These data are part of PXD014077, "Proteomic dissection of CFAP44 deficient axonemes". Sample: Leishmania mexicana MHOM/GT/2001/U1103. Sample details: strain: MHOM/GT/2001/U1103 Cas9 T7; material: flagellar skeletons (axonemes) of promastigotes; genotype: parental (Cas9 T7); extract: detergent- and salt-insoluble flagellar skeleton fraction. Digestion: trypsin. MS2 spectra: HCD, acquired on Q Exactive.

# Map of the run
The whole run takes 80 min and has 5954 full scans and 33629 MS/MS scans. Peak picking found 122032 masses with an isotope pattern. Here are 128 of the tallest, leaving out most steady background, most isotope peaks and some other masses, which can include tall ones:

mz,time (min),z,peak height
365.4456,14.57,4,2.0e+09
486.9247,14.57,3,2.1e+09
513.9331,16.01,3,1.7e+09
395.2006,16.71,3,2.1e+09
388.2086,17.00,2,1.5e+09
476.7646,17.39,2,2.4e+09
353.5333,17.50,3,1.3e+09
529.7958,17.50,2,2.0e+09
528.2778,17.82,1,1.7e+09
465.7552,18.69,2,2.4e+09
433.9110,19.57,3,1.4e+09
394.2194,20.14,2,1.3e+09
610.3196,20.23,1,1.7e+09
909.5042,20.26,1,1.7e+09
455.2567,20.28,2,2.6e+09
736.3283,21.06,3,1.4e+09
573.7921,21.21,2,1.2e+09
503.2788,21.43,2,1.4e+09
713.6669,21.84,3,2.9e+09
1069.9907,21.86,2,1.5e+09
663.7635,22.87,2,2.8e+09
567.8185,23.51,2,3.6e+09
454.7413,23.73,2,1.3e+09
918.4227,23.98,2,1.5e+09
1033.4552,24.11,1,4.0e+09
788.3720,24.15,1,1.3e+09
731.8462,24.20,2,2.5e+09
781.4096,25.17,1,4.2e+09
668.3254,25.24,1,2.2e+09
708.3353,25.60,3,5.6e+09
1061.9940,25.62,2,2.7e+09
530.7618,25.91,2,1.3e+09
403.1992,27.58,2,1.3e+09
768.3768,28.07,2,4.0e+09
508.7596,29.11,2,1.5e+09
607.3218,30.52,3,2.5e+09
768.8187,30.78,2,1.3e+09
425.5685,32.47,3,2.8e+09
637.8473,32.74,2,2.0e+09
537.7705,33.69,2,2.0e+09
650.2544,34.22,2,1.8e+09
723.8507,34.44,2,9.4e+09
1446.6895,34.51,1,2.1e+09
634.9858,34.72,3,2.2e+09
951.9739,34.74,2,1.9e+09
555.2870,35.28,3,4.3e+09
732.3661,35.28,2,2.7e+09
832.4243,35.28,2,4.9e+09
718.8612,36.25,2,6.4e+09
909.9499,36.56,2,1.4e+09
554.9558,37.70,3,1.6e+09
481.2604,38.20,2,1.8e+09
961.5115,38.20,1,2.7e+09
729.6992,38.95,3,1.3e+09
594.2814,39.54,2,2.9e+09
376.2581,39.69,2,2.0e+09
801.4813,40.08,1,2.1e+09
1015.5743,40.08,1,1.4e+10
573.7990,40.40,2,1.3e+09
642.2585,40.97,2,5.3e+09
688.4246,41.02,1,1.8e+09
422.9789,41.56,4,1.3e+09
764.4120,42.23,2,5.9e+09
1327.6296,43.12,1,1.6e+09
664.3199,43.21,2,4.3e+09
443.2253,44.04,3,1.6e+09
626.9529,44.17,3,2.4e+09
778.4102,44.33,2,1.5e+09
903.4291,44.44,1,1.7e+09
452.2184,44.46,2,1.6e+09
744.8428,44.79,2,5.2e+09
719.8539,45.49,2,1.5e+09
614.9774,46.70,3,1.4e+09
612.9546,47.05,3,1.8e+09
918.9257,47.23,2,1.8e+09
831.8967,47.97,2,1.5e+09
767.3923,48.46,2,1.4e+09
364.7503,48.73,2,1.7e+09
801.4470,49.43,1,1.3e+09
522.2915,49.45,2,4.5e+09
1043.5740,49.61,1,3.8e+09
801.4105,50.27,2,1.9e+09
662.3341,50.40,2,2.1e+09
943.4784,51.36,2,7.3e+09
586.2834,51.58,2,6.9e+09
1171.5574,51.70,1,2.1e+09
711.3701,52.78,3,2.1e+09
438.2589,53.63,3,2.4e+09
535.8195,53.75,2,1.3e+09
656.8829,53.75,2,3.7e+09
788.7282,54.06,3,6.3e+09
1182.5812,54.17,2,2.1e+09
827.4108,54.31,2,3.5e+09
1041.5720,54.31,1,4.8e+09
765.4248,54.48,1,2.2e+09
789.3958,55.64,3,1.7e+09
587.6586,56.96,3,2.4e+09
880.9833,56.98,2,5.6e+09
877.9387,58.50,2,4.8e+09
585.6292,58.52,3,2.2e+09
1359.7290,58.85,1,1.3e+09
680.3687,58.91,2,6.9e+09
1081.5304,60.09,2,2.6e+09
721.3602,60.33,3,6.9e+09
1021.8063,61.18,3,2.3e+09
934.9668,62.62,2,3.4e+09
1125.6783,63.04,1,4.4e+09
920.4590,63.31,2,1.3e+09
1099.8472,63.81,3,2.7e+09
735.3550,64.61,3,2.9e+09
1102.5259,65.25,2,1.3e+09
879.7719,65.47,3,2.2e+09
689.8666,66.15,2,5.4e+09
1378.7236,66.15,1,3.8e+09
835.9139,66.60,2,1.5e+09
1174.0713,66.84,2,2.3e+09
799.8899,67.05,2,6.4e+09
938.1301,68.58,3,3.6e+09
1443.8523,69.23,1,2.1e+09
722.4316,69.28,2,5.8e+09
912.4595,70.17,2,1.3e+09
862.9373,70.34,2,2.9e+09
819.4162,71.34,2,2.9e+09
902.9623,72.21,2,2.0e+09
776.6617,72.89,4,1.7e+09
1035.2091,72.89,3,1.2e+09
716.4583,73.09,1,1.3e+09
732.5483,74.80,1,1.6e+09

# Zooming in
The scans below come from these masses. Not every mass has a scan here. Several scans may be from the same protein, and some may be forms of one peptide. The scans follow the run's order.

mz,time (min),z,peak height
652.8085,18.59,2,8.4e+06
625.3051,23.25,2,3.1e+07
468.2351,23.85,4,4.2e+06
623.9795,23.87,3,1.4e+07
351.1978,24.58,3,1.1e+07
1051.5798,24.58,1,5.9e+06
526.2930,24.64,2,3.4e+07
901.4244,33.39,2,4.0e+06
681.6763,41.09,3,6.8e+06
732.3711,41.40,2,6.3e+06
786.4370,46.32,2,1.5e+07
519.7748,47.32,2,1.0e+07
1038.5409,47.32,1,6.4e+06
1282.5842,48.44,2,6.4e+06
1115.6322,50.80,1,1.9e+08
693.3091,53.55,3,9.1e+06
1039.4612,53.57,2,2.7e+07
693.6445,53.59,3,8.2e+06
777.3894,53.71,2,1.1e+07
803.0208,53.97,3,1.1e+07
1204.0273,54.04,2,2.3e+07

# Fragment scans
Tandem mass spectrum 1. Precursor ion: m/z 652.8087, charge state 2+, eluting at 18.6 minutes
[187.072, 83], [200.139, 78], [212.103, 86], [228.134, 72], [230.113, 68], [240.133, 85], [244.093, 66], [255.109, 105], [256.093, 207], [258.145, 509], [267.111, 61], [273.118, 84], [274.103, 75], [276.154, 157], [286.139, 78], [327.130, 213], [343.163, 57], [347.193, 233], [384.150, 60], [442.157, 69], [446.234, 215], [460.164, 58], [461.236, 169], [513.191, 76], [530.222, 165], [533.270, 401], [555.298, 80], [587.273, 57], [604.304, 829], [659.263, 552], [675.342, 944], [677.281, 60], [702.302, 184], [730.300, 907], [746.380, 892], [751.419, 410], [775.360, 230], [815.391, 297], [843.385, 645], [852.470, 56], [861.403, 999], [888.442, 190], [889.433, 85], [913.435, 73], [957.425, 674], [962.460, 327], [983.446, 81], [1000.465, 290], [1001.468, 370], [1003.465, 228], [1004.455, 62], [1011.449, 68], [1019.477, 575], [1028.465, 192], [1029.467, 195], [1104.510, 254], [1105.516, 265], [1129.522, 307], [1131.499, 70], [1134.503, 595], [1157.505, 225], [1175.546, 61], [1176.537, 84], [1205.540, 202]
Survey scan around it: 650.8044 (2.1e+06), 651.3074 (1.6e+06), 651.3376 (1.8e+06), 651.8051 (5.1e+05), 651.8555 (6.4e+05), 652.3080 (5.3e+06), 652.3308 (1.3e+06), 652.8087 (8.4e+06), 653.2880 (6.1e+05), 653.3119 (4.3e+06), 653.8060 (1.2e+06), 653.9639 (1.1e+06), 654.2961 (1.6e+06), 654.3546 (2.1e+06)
Best hit: VADGTDAAASGVDR
Confidence: high
Protein: Pep3/Vps18/deep orange domain-containing protein (LMXM_27_0910, E9AYZ3)
Matched peaks: y9 at 861.403 | y7 at 675.342 | y8 at 746.380 | y6 at 604.304 | y9-H2O at 843.385 | y12 at 1134.503 | y11 at 1019.477 | a3 at 258.145 | y5 at 533.270 | y11-H2O at 1001.468 | y10 at 962.460 | y4 at 446.234 | int DGT-H2O at 256.093 | y13 at 1205.540 | int AAS-H2O at 212.103 | y2-NH3 at 273.118 | int AD at 187.072 | b3 at 286.139 | int DGT at 274.103 | int AAS at 230.113 | int ADG at 244.093 | b4 at 343.163 | y6-NH3 at 587.273

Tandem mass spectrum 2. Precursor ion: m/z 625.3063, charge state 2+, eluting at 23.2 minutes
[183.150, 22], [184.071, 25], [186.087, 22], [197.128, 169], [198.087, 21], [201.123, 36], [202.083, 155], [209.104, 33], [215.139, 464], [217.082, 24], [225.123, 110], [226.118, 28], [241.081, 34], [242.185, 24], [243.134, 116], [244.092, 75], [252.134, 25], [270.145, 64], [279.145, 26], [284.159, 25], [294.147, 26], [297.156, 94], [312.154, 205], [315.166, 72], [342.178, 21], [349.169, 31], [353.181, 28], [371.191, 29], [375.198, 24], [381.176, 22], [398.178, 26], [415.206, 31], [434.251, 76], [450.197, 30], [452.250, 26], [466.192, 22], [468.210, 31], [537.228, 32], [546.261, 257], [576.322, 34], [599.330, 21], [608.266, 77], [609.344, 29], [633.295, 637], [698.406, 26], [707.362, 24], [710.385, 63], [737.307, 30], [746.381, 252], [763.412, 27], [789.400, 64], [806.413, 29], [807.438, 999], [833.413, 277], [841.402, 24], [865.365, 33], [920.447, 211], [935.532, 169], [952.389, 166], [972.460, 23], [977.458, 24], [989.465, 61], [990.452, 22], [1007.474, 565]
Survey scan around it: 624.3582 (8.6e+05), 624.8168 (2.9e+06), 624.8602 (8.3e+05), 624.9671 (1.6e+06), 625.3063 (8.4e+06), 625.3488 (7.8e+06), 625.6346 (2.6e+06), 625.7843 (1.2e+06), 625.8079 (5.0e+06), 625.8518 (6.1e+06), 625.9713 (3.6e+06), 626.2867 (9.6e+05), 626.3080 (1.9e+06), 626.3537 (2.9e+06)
Best hit: ELSSSLSGNRAE
Confidence: high
Protein: Glucose transporter, lmgt2 (LMXM_36_6290, E9AU63)
Matched peaks: y6 at 633.295 | y10 at 1007.474 | a2 at 215.139 | y8 at 833.413 | y5 at 546.261 | y7 at 746.381 | y9 at 920.447 | b3-H2O at 312.154 | b2 at 243.134 | b2-H2O at 225.123 | y10-H2O at 989.465 | int LS at 201.123 | int SGNR at 415.206 | y3 at 375.198 | y10-NH3 at 990.452
Likely interfering peptide: NSLKPTATVYR, charge 2, m/z 625.35; its peaks: b2 at 202.083 | b3 at 315.166 | y6 at 710.385 | y7 at 807.438 | y8 at 935.532

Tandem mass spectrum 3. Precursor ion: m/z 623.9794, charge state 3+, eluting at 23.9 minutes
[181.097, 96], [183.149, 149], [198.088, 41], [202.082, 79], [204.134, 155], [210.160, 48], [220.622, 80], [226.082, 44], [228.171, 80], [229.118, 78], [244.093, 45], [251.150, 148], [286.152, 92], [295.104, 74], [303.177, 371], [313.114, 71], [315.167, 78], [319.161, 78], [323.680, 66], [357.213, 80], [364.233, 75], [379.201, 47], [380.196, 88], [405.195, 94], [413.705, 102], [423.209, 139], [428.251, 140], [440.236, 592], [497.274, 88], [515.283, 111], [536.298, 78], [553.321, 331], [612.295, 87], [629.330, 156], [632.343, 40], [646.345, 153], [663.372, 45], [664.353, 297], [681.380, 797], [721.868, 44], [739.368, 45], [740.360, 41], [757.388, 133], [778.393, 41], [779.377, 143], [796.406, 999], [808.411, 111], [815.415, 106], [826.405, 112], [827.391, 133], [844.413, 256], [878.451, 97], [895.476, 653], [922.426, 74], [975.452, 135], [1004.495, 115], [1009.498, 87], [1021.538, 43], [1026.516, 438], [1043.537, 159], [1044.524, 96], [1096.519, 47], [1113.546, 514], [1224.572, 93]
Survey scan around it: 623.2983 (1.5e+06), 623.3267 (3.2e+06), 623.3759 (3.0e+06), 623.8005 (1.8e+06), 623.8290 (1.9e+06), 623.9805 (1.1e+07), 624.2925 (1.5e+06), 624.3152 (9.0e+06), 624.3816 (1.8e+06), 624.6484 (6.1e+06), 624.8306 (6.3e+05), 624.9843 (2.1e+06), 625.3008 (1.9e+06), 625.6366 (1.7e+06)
Best hit: KVEASNQSMVDQLHQR
Confidence: high
Protein: Uncharacterized protein (LMXM_34_0890, E9B5W9)
Matched peaks: y6 at 796.406 | y5 at 681.380 | y7 at 895.476 | y3 at 440.236 | y9 at 1113.546 | y8 at 1026.516 | y2 at 303.177 | y4 at 553.321 | y5-NH3 at 664.353 | b8 at 844.413 | b6 at 629.330 | int LH at 251.150 | y6-NH3 at 779.377 | b4 at 428.251 | y3-NH3 at 423.209 | b9 at 975.452 | b7 at 757.388 | b8-NH3 at 827.391 | b8-H2O at 826.405 | b5 at 515.283 | b8-H2O²⁺ at 413.705 | y7-NH3 at 878.451 | y10-NH3 at 1224.572 | y2-NH3 at 286.152 | b5-H2O at 497.274 | y8-NH3 at 1009.498 | b6-NH3 at 612.295 | b2 at 228.171 | y3²⁺ at 220.622 | b3 at 357.213 | int SN at 202.082 | y4-NH3 at 536.298 | int VE at 229.118 | b6²⁺ at 315.167 | b2-H2O at 210.160 | y9-NH3 at 1096.519 | b7²⁺ at 379.201 | int DQ at 244.093 | b7-H2O at 739.368 | b7-NH3 at 740.360 | y6-H2O at 778.393

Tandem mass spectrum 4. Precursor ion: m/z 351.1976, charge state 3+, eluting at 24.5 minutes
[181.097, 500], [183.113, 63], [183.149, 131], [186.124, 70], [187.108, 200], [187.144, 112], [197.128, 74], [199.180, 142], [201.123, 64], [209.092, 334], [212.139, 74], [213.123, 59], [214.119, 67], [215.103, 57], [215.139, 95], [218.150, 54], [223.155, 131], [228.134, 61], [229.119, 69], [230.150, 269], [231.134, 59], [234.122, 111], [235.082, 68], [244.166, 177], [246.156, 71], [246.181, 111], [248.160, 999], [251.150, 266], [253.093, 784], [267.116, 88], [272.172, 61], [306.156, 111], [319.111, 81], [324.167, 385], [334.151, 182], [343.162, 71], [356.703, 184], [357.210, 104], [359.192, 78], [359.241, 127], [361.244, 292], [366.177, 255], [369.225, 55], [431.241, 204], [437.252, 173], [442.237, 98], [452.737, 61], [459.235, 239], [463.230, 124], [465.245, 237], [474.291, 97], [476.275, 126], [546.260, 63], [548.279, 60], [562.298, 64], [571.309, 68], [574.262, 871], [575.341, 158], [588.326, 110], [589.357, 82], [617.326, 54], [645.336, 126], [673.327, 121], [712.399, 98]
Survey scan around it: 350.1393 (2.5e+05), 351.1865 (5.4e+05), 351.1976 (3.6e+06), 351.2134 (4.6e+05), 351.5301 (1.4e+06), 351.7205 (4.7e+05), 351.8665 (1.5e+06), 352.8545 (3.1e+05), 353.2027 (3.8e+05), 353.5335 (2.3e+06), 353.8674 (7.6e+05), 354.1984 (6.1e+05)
Best hit: EPIHDVITK
Confidence: high
Protein: Glucose transporter, lmgt2 (LMXM_36_6290, E9AU63)
Matched peaks: y2 at 248.160 | b5-H2O at 574.262 | b2-H2O at 209.092 | y3 at 361.244 | y2-H2O at 230.150 | int IHD at 366.177 | b4-H2O at 459.235 | int IHDV at 465.245 | y6²⁺ at 356.703 | y5 at 575.341 | int PIHD at 463.230 | b6-H2O at 673.327 | y6 at 712.399 | int PIHDV at 562.298 | y2-NH3 at 231.134

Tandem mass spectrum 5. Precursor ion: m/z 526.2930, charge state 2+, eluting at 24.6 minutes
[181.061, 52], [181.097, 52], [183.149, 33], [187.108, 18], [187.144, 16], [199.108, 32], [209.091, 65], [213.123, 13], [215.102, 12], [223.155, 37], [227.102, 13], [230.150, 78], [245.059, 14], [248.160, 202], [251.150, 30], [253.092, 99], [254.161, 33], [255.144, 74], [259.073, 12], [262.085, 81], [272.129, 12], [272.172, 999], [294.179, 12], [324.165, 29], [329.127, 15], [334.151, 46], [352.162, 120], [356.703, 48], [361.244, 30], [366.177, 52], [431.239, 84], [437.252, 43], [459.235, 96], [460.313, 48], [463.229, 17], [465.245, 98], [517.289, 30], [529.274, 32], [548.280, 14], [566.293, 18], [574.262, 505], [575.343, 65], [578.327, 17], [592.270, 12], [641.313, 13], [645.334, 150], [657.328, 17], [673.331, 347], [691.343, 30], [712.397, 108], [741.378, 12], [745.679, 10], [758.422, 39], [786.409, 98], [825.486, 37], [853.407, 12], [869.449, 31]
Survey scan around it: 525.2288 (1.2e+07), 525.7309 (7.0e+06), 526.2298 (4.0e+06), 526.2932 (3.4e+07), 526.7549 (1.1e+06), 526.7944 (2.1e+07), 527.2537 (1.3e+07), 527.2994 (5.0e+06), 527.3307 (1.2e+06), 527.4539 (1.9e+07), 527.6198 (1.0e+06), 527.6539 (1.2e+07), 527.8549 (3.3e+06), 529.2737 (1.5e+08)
Same neutral mass as scan 4, in a different charge state and at about the same time. Shared peaks include scan 4's y2, y3, y5, y6 and y6²⁺.
Best hit: EPIHDVITK
Confidence: high
Protein: Glucose transporter, lmgt2 (LMXM_36_6290, E9AU63)
Matched peaks: b5-H2O at 574.262 | b6-H2O at 673.331 | y2 at 248.160 | int HDV at 352.162 | y6 at 712.397 | int HD at 253.092 | int IHDV at 465.245 | b7-H2O at 786.409 | b4-H2O at 459.235 | y2-H2O at 230.150 | y5 at 575.343 | b2-H2O at 209.091 | int IHD at 366.177 | y6²⁺ at 356.703 | y4 at 460.313 | y7 at 825.486 | int IH-CO at 223.155 | a2 at 199.108 | b6 at 691.343 | int IH at 251.150 | y3 at 361.244 | parent-H2O²⁺ at 517.289 | int DV-CO at 187.108 | int PIHD at 463.229 | b2 at 227.102 | b5 at 592.270 | int DV at 215.102

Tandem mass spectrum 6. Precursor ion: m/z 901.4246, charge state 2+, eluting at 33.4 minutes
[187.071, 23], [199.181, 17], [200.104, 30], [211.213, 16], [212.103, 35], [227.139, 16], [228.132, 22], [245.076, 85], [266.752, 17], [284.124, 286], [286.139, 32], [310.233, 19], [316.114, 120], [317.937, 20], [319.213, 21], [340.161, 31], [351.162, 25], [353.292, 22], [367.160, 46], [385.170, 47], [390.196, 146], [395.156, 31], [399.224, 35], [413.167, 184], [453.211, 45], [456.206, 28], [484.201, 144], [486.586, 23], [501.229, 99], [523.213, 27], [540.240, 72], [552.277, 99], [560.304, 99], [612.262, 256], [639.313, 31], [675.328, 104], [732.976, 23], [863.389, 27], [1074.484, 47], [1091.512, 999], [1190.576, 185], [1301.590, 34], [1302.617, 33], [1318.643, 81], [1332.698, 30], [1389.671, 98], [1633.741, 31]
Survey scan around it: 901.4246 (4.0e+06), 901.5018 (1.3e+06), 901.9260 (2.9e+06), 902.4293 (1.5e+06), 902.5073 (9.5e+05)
Best hit: PADEAQVPNQAEVYDR
Confidence: high
Protein: Alkylglycerone-phosphate synthase (LMXM_29_0120, E9B0D7)
Matched peaks: y9 at 1091.512 | b3 at 284.124 | b6 at 612.262 | y10 at 1190.576 | b4 at 413.167 | b5 at 484.201 | int ADE at 316.114 | y4 at 552.277 | y12 at 1389.671 | int DE at 245.076 | y11 at 1318.643 | int PNQAE at 540.240 | a4 at 385.170 | y9-NH3 at 1074.484 | y3 at 453.211 | int PN at 212.103 | int PNQ at 340.161 | b4-H2O at 395.156 | int PNQAEV at 639.313 | y14 at 1633.741 | int AQ at 200.104 | a5 at 456.206 | y7-NH3 at 863.389 | int AD at 187.071 | int QV at 228.132

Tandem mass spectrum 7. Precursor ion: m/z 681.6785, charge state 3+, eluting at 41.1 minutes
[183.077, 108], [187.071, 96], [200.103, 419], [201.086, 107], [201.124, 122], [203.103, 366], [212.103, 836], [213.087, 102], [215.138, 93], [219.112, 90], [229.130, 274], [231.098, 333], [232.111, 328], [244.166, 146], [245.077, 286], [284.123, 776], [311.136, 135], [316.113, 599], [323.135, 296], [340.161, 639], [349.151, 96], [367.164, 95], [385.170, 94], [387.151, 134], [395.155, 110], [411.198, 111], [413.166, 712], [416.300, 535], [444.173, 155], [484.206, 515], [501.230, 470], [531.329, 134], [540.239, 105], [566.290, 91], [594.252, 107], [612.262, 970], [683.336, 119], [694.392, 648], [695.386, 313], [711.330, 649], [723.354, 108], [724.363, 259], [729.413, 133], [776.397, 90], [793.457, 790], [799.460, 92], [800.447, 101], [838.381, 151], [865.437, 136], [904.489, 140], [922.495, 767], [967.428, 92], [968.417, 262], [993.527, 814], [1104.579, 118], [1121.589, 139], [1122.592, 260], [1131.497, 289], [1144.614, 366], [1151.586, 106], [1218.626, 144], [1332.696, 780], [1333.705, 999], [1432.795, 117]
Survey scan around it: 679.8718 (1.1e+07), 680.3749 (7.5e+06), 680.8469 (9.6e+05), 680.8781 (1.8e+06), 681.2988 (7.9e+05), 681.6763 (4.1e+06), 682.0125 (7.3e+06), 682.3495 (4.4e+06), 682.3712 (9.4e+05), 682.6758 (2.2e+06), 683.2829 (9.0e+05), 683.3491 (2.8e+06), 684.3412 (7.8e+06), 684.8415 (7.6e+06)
Compared with scan 6, this peptide measures about 241.18 Da heavier. Recurring here: scan 6's b3, b4, b5 and b6. Moved by the same mass: scan 6's y3 to 694.392 (y5 here), y4 to 793.457 (y6 here), y9 to 1332.696 (y11 here).
Best hit: PADEAQVPNQAEVYDRLK
Confidence: high
Protein: Alkylglycerone-phosphate synthase (LMXM_29_0120, E9B0D7)
Matched peaks: y11 13C at 1333.705 | b6 at 612.262 | int PN at 212.103 | y8 at 993.527 | y6 at 793.457 | y11 at 1332.696 | b3 at 284.123 | y7 at 922.495 | b4 at 413.166 | b7 at 711.330 | y5 at 694.392 | int PNQ at 340.161 | int ADE at 316.113 | y3 at 416.300 | b5 at 484.206 | int AQ at 200.103 | int DE at 245.077 | int DEAQ at 444.173 | y10-NH3 at 1218.626 | y7-H2O at 904.489 | y9 at 1121.589 | int ADEA at 387.151 | y4 at 531.329 | a7 at 683.336 | y9-NH3 at 1104.579 | int PNQA at 411.198 | b4-H2O at 395.155 | int EA-H2O at 183.077 | int EA at 201.086 | b6-H2O at 594.252 | int PNQAE at 540.239 | int AD at 187.071 | a4 at 385.170

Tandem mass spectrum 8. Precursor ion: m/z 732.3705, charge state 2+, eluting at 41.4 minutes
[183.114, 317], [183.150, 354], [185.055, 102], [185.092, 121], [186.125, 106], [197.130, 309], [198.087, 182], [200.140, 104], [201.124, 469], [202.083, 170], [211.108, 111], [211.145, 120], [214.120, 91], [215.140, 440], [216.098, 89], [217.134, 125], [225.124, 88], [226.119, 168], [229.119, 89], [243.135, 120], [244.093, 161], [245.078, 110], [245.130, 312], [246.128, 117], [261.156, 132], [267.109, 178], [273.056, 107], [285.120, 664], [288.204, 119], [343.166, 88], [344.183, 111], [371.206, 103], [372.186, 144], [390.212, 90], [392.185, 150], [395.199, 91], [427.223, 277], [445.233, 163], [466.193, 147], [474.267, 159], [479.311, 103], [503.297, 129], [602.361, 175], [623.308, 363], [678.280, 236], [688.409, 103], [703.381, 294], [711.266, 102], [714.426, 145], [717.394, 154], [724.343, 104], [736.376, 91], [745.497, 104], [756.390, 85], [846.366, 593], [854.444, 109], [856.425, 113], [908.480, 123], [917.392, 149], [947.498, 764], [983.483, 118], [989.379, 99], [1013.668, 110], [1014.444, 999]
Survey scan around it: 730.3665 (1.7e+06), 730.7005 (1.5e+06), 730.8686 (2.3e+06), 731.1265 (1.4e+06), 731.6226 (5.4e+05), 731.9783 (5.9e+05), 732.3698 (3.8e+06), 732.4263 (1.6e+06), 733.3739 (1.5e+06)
Best hit: no peptide assigned

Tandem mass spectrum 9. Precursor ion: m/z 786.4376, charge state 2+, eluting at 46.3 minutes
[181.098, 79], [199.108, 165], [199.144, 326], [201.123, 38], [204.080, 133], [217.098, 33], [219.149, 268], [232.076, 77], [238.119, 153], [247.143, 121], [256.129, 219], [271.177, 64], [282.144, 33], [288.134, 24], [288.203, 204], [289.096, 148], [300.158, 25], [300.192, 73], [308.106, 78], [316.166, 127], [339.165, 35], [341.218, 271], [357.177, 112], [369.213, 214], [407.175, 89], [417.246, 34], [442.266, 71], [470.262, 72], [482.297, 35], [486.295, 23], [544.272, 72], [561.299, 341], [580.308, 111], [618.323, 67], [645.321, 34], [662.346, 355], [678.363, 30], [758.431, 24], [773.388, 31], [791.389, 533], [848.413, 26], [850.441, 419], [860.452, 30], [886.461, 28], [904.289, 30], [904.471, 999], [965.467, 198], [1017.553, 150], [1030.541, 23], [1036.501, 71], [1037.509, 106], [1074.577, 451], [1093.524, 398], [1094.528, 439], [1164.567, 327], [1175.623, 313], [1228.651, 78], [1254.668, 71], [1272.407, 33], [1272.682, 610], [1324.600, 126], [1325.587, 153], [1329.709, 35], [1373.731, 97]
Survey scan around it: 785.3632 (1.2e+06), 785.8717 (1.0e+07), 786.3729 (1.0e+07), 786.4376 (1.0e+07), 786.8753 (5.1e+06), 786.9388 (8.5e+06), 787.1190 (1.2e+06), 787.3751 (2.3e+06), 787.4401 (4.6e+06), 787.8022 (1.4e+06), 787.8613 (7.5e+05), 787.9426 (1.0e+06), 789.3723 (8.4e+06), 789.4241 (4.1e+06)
Best hit: VVTPTGIIETPTTSR
Confidence: high
Protein: Alkylglycerone-phosphate synthase (LMXM_29_0120, E9B0D7)
Matched peaks: y8 at 904.471 | y12 at 1272.682 | y7 at 791.389 | y10 at 1074.577 | y6 at 662.346 | y5 at 561.299 | b2 at 199.144 | y11 at 1175.623 | int PTG at 256.129 | int PTGI at 369.213 | int TP at 199.108 | int PTG-H2O at 238.119 | y9 at 1017.553 | int TPTG at 357.177 | y13 at 1373.731 | int TP-H2O at 181.098 | b3 at 300.192 | y5-NH3 at 544.272 | y12-H2O at 1254.668 | int VT at 201.123 | int PTGII at 482.297 | y6-NH3 at 645.321 | y13-H2O²⁺ at 678.363 | y8-H2O at 886.461
Likely interfering peptide: VFC[+57.0215]AGADGNVYELR, charge 2, m/z 785.87; its peaks: b2 at 247.143 | y2 at 288.203 | b3 at 407.175 | y3 at 417.246 | y4 at 580.308 | y7 at 850.441 | y8 at 965.467 | y9 at 1036.501 | y10 at 1093.524 | y11 at 1164.567 | y12 at 1324.600

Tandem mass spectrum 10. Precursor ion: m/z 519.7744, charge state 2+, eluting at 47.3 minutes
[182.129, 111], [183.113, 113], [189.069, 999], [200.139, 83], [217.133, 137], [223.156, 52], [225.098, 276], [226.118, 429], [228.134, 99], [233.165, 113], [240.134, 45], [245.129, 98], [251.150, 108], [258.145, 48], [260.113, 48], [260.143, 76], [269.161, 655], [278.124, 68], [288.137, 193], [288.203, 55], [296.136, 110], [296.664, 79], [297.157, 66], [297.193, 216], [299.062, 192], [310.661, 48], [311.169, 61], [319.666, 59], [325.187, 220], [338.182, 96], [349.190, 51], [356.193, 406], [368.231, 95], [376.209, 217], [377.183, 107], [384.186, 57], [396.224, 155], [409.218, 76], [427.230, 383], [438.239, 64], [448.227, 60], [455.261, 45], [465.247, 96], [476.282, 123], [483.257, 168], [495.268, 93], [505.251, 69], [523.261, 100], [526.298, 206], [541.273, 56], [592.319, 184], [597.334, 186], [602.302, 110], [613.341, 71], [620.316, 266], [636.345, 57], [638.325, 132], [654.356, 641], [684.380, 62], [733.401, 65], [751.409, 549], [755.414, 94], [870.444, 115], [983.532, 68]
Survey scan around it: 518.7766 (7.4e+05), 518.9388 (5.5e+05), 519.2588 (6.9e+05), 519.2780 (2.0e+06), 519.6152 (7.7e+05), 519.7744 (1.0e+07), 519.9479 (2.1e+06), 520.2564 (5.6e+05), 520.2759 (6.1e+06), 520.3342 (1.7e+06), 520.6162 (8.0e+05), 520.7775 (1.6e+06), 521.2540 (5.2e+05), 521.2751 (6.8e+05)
Best hit: MGVPGAVASHL
Confidence: high
Protein: Alkylglycerone-phosphate synthase (LMXM_29_0120, E9B0D7)
Matched peaks: b2 at 189.069 | y2 at 269.161 | y7 at 654.356 | y8 at 751.409 | int PGA at 226.118 | y3 at 356.193 | y4 at 427.230 | int SH at 225.098 | int VPGA at 325.187 | y8²⁺ at 376.209 | y5 at 526.298 | b3 at 288.137 | y6 at 597.334 | int PGAVAS at 483.257 | int PGAVA at 396.224 | int ASH at 296.136 | y2-H2O at 251.150 | int GAV at 228.134 | y3-H2O at 338.182 | y4-H2O at 409.218 | a3 at 260.143 | int ASH-H2O at 278.124 | y8-H2O at 733.401 | int GVPG at 311.169 | y7-H2O at 636.345 | int VAS at 258.145 | int VAS-H2O at 240.134

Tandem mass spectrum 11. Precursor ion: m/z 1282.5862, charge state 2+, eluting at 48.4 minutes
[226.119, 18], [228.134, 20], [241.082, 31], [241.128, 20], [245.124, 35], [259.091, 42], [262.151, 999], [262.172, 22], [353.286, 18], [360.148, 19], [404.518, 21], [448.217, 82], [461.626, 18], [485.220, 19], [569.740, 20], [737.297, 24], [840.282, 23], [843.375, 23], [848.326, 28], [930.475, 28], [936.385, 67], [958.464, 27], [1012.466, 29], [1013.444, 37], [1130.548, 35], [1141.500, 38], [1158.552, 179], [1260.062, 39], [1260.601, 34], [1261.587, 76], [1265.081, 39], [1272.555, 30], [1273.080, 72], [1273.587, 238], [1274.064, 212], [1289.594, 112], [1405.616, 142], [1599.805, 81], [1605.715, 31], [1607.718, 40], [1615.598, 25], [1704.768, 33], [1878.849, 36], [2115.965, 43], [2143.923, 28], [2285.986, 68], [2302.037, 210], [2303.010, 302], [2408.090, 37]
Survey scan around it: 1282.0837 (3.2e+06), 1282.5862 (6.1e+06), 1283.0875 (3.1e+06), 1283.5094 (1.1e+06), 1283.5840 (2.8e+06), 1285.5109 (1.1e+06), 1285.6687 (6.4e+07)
Best hit: RTYTYSSVAEMPGAIAQC[+57.0215]EADSR via the M+1 peak
Confidence: fairly high
Protein: Glucose transporter, lmgt2 (LMXM_36_6290, E9AU63)
Matched peaks: y2 at 262.151 | parent-NH3²⁺ at 1273.587 | b21 at 2302.037 | b10 at 1158.552 | y13 at 1405.616 | b11 at 1289.594 | y4 at 448.217 | parent-H2O²⁺ at 1273.080 | y8 at 936.385 | b19 at 2115.965 | b10-NH3 at 1141.500 | y18 at 1878.849 | y2-NH3 at 245.124 | y16 at 1704.768 | y15 at 1605.715 | b11-NH3 at 1272.555 | b9-NH3 at 1012.466 | y7-NH3 at 848.326 | a8 at 930.475 | b8 at 958.464 | y6 at 737.297 | b2-NH3 at 241.128 | y3-NH3 at 360.148 | int PGA at 226.119

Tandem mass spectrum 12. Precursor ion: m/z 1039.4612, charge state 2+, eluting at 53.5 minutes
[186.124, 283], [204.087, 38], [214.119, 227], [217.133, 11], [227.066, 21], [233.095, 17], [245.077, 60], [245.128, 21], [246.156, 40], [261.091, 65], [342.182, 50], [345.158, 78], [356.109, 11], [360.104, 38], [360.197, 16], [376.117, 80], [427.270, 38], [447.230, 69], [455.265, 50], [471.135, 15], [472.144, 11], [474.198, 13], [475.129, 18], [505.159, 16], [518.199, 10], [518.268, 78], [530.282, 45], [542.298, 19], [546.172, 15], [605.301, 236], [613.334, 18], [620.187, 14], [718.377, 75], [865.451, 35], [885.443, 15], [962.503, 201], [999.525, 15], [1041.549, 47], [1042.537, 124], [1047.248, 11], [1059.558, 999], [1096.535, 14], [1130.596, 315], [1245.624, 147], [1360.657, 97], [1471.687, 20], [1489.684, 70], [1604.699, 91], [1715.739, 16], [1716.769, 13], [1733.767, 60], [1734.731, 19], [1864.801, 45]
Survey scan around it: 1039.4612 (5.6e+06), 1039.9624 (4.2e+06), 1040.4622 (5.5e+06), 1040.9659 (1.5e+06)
Best hit: NVMEDEDDAPPFLSASNAR
Confidence: high
Protein: Glucose transporter, lmgt2 (LMXM_36_6290, E9AU63)
Matched peaks: y10 at 1059.558 | y11 at 1130.596 | a2 at 186.124 | y6 at 605.301 | b2 at 214.119 | y9 at 962.503 | y12 at 1245.624 | y10-NH3 at 1042.537 | y13 at 1360.657 | y15 at 1604.699 | int MED at 376.117 | b3 at 345.158 | y5 at 518.268 | y7 at 718.377 | y14 at 1489.684 | y4 at 447.230 | int ME at 261.091 | int ED at 245.077 | y16 at 1733.767 | int PPF at 342.182 | int PPFL at 455.265 | y10-H2O at 1041.549 | y17 at 1864.801 | y10²⁺ at 530.282 | y2 at 246.156 | int DED at 360.104 | y8 at 865.451 | int ED-H2O at 227.066 | int PF at 245.128 | y14-H2O at 1471.687 | int PPFLS at 542.298 | int DEDD at 475.129 | int PPFLSA at 613.334 | int ME-CO at 233.095 | y16-H2O at 1715.739 | y3 at 360.197 | int MEDE at 505.159 | b4 at 474.198 | int PF-CO at 217.133

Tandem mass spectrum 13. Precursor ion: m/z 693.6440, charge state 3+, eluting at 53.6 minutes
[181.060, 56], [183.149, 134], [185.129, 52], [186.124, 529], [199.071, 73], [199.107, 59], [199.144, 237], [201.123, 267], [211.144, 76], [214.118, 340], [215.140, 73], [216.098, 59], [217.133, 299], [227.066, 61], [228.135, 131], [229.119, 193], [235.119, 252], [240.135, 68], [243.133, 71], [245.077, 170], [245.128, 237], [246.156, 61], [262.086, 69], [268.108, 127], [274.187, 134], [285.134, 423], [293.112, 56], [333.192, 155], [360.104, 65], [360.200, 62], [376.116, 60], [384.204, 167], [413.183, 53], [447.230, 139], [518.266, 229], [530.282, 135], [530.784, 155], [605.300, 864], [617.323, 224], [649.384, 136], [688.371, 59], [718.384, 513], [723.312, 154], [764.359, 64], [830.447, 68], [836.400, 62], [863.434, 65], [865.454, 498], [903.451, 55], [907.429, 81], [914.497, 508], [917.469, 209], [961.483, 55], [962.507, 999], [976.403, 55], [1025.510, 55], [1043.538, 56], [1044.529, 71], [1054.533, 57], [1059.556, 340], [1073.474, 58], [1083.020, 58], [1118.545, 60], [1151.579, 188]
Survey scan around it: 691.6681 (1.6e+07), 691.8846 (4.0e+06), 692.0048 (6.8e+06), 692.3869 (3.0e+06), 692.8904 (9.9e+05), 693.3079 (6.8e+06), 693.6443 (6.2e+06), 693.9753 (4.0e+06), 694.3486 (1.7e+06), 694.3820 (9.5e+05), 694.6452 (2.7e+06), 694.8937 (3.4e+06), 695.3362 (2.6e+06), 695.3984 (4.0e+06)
Best hit: NVMEDEDDAPPFLSASNAR via the M+1 peak
Confidence: high
Protein: Glucose transporter, lmgt2 (LMXM_36_6290, E9AU63)
Matched peaks: y9 at 962.507 | y6 at 605.300 | a2 at 186.124 | y7 at 718.384 | y8 at 865.454 | b2 at 214.118 | y10 at 1059.556 | int PF-CO at 217.133 | int LS at 201.123 | int PF at 245.128 | y5 at 518.266 | int ED at 245.077 | y10²⁺ 13C at 530.784 | y4 at 447.230 | y10²⁺ at 530.282 | int DED at 360.104 | y3 at 360.200 | int ED-H2O at 227.066 | y2 at 246.156 | int MED at 376.116

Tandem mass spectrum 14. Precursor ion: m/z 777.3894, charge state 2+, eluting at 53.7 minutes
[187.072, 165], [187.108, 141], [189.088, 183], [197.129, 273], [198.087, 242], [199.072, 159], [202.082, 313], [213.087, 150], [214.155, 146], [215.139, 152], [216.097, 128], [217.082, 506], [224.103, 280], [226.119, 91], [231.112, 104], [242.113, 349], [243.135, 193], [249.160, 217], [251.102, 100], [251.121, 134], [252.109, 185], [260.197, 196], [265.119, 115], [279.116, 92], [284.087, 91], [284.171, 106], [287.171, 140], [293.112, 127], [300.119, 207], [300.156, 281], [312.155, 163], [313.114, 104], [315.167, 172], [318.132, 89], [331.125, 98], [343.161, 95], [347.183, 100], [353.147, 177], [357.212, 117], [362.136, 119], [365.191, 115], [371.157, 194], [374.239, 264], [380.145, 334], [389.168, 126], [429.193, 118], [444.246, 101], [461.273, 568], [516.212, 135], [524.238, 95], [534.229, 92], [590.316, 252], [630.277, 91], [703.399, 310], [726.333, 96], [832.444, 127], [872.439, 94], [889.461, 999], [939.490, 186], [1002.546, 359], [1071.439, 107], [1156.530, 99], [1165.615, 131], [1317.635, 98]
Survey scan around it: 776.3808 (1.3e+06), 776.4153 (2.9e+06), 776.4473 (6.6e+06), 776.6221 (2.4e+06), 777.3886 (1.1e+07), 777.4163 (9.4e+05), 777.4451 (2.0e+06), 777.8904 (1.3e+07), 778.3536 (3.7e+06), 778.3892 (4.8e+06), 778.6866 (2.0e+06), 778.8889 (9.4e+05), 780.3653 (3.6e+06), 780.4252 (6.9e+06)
Best hit: ATSEYIGELESNLK
Confidence: high
Protein: Phosphoinositide-binding protein (LMXM_34_2420, E9B6C2)
Matched peaks: y8 at 889.461 | y4 at 461.273 | y9 at 1002.546 | b3-H2O at 242.113 | int SEY at 380.145 | y6 at 703.399 | int IGE at 300.156 | y3 at 374.239 | y5 at 590.316 | int TSE-H2O at 300.119 | y2 at 260.197 | b4-H2O at 371.157 | int SNL at 315.167 | y10 at 1165.615 | y7 at 832.444 | b4 at 389.168 | int SEY-H2O at 362.136 | y3-NH3 at 357.212 | int ESN-H2O at 313.114 | y4-NH3 at 444.246 | int ESN at 331.125 | y8-NH3 at 872.439 | int TSE at 318.132

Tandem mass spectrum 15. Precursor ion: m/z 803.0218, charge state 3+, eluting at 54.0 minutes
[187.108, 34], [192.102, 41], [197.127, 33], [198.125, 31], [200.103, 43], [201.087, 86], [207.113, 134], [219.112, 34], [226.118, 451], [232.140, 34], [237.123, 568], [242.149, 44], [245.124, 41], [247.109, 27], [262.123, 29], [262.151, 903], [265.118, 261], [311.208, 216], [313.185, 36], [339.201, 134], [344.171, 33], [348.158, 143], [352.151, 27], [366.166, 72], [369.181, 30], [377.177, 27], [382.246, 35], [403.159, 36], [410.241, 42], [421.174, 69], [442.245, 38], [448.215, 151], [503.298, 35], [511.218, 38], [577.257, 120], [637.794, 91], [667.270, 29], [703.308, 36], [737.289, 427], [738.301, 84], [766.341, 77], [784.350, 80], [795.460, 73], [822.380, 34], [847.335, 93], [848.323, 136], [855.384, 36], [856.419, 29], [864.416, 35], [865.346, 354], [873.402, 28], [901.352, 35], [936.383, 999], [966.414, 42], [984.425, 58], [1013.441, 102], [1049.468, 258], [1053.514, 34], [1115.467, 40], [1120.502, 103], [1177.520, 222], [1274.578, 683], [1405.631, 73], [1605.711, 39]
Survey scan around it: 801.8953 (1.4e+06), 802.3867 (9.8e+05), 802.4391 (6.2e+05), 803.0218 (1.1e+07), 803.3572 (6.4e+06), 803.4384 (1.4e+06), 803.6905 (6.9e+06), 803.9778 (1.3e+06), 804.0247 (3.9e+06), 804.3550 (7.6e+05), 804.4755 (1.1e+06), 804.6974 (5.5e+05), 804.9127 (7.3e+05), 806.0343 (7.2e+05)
Best hit: TYTYSSVAEMPGAIAQC[+57.0215]EADSR
Confidence: high
Protein: Glucose transporter, lmgt2 (LMXM_36_6290, E9AU63)
Matched peaks: y8 at 936.383 | y2 at 262.151 | y12 at 1274.578 | a2 at 237.123 | int PGA at 226.118 | y6 at 737.289 | y7 at 865.346 | b2 at 265.118 | y9 at 1049.468 | y11 at 1177.520 | y4 at 448.215 | b3-H2O at 348.158 | y7-NH3 at 848.323 | int PGAI at 339.201 | y5 at 577.257 | y10 at 1120.502 | y7-H2O at 847.335 | y12²⁺ at 637.794 | int AE at 201.087 | b7-H2O at 784.350 | y13 at 1405.631 | b3 at 366.166 | b9-H2O at 984.425 | int GAI at 242.149 | int AQ at 200.103 | int PGAIA at 410.241 | y2-NH3 at 245.124 | b10-H2O at 1115.467 | y15 at 1605.711 | b4-H2O at 511.218 | int IAQ at 313.185 | b8-H2O at 855.384 | y13²⁺ at 703.308 | int SV at 187.108 | b8 at 873.402 | y3 at 377.177 | b2-H2O at 247.109 | int TYS at 352.151

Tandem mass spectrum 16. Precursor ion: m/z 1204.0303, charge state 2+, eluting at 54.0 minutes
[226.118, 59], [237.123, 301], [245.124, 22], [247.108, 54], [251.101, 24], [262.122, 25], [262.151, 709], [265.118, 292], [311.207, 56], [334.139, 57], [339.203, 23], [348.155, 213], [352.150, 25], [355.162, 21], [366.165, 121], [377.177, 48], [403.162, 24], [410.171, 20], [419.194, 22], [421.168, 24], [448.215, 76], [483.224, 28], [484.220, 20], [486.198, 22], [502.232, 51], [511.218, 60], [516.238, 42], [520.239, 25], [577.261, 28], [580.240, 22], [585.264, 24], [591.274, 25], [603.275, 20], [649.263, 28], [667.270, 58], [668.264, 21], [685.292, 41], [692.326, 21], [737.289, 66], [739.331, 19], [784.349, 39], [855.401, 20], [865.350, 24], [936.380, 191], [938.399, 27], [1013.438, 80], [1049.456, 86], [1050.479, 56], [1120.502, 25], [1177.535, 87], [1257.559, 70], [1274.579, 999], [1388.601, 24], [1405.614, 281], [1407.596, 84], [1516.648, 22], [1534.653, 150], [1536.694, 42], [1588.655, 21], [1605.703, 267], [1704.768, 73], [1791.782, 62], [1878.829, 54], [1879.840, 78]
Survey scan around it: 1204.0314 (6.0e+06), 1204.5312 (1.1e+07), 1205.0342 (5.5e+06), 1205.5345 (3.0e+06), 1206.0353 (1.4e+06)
The same neutral mass as scan 15, at another charge and at about the same time. The peaks in common include scan 15's y7, y8, y9, y10, y11, y12, y13 and y15.
Best hit: TYTYSSVAEMPGAIAQC[+57.0215]EADSR
Confidence: high
Protein: Glucose transporter, lmgt2 (LMXM_36_6290, E9AU63)
Matched peaks: y12 at 1274.579 | y2 at 262.151 | a2 at 237.123 | b2 at 265.118 | y13 at 1405.614 | y15 at 1605.703 | b3-H2O at 348.155 | y8 at 936.380 | y14 at 1534.653 | b3 at 366.165 | y11 at 1177.535 | y9 at 1049.456 | y18 13C at 1879.840 | y4 at 448.215 | y16 at 1704.768 | y12-NH3 at 1257.559 | y6 at 737.289 | y17 at 1791.782 | b4-H2O at 511.218 | int PGA at 226.118 | int TYS-H2O at 334.139 | y18 at 1878.829 | b2-H2O at 247.108 | y3 at 377.177 | b6-H2O at 685.292 | b7-H2O at 784.349 | y5 at 577.261 | y10 at 1120.502 | int TYS at 352.150 | int YS at 251.101 | y7 at 865.350 | y13-NH3 at 1388.601 | int PGAI at 339.203 | y14-H2O at 1516.648 | y2-NH3 at 245.124 | y15-NH3 at 1588.655 | b8-H2O at 855.401

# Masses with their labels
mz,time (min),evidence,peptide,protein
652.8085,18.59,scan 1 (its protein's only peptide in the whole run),VADGTDAAASGVDR,Pep3/Vps18/deep orange domain-containing protein (E9AYZ3) (rests on one peptide)
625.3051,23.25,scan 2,ELSSSLSGNRAE,"Glucose transporter, lmgt2 (E9AU63)"
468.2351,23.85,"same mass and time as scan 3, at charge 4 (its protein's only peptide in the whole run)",KVEASNQSMVDQLHQR,Uncharacterized protein (E9B5W9) (rests on one peptide)
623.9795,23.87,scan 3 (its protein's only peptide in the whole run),KVEASNQSMVDQLHQR,Uncharacterized protein (E9B5W9) (rests on one peptide)
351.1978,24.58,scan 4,EPIHDVITK,"Glucose transporter, lmgt2 (E9AU63)"
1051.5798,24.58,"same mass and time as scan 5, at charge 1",EPIHDVITK,"Glucose transporter, lmgt2 (E9AU63)"
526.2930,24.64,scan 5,EPIHDVITK,"Glucose transporter, lmgt2 (E9AU63)"
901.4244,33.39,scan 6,PADEAQVPNQAEVYDR,Alkylglycerone-phosphate synthase (E9B0D7)
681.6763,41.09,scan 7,PADEAQVPNQAEVYDRLK,Alkylglycerone-phosphate synthase (E9B0D7)
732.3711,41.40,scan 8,unassigned,-
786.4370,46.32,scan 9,VVTPTGIIETPTTSR,Alkylglycerone-phosphate synthase (E9B0D7)
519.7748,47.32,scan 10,MGVPGAVASHL,Alkylglycerone-phosphate synthase (E9B0D7)
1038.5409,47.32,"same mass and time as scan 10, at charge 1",MGVPGAVASHL,Alkylglycerone-phosphate synthase (E9B0D7)
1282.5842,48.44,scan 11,RTYTYSSVAEMPGAIAQC[+57.0215]EADSR via the M+1 peak,"Glucose transporter, lmgt2 (E9AU63)"
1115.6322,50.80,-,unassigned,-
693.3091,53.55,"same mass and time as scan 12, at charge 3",NVMEDEDDAPPFLSASNAR,"Glucose transporter, lmgt2 (E9AU63)"
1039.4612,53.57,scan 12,NVMEDEDDAPPFLSASNAR,"Glucose transporter, lmgt2 (E9AU63)"
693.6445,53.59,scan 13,NVMEDEDDAPPFLSASNAR via the M+1 peak,"Glucose transporter, lmgt2 (E9AU63)"
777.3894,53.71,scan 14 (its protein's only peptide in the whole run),ATSEYIGELESNLK,Phosphoinositide-binding protein (E9B6C2) (rests on one peptide)
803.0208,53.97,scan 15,TYTYSSVAEMPGAIAQC[+57.0215]EADSR,"Glucose transporter, lmgt2 (E9AU63)"
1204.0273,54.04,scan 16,TYTYSSVAEMPGAIAQC[+57.0215]EADSR,"Glucose transporter, lmgt2 (E9AU63)"

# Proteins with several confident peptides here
- Scans 2, 4, 5, 11, 12, 13, 15 and 16: 5 peptides of Glucose transporter, lmgt2 (LMXM_36_6290, E9AU63). These scans cover residues 17-44, 114-136 and 556-567 of its 567 residues.
- Scans 6, 7, 9 and 10: 4 peptides of Alkylglycerone-phosphate synthase (LMXM_29_0120, E9B0D7). These scans cover residues 2-19, 270-284 and 611-621 of its 621 residues.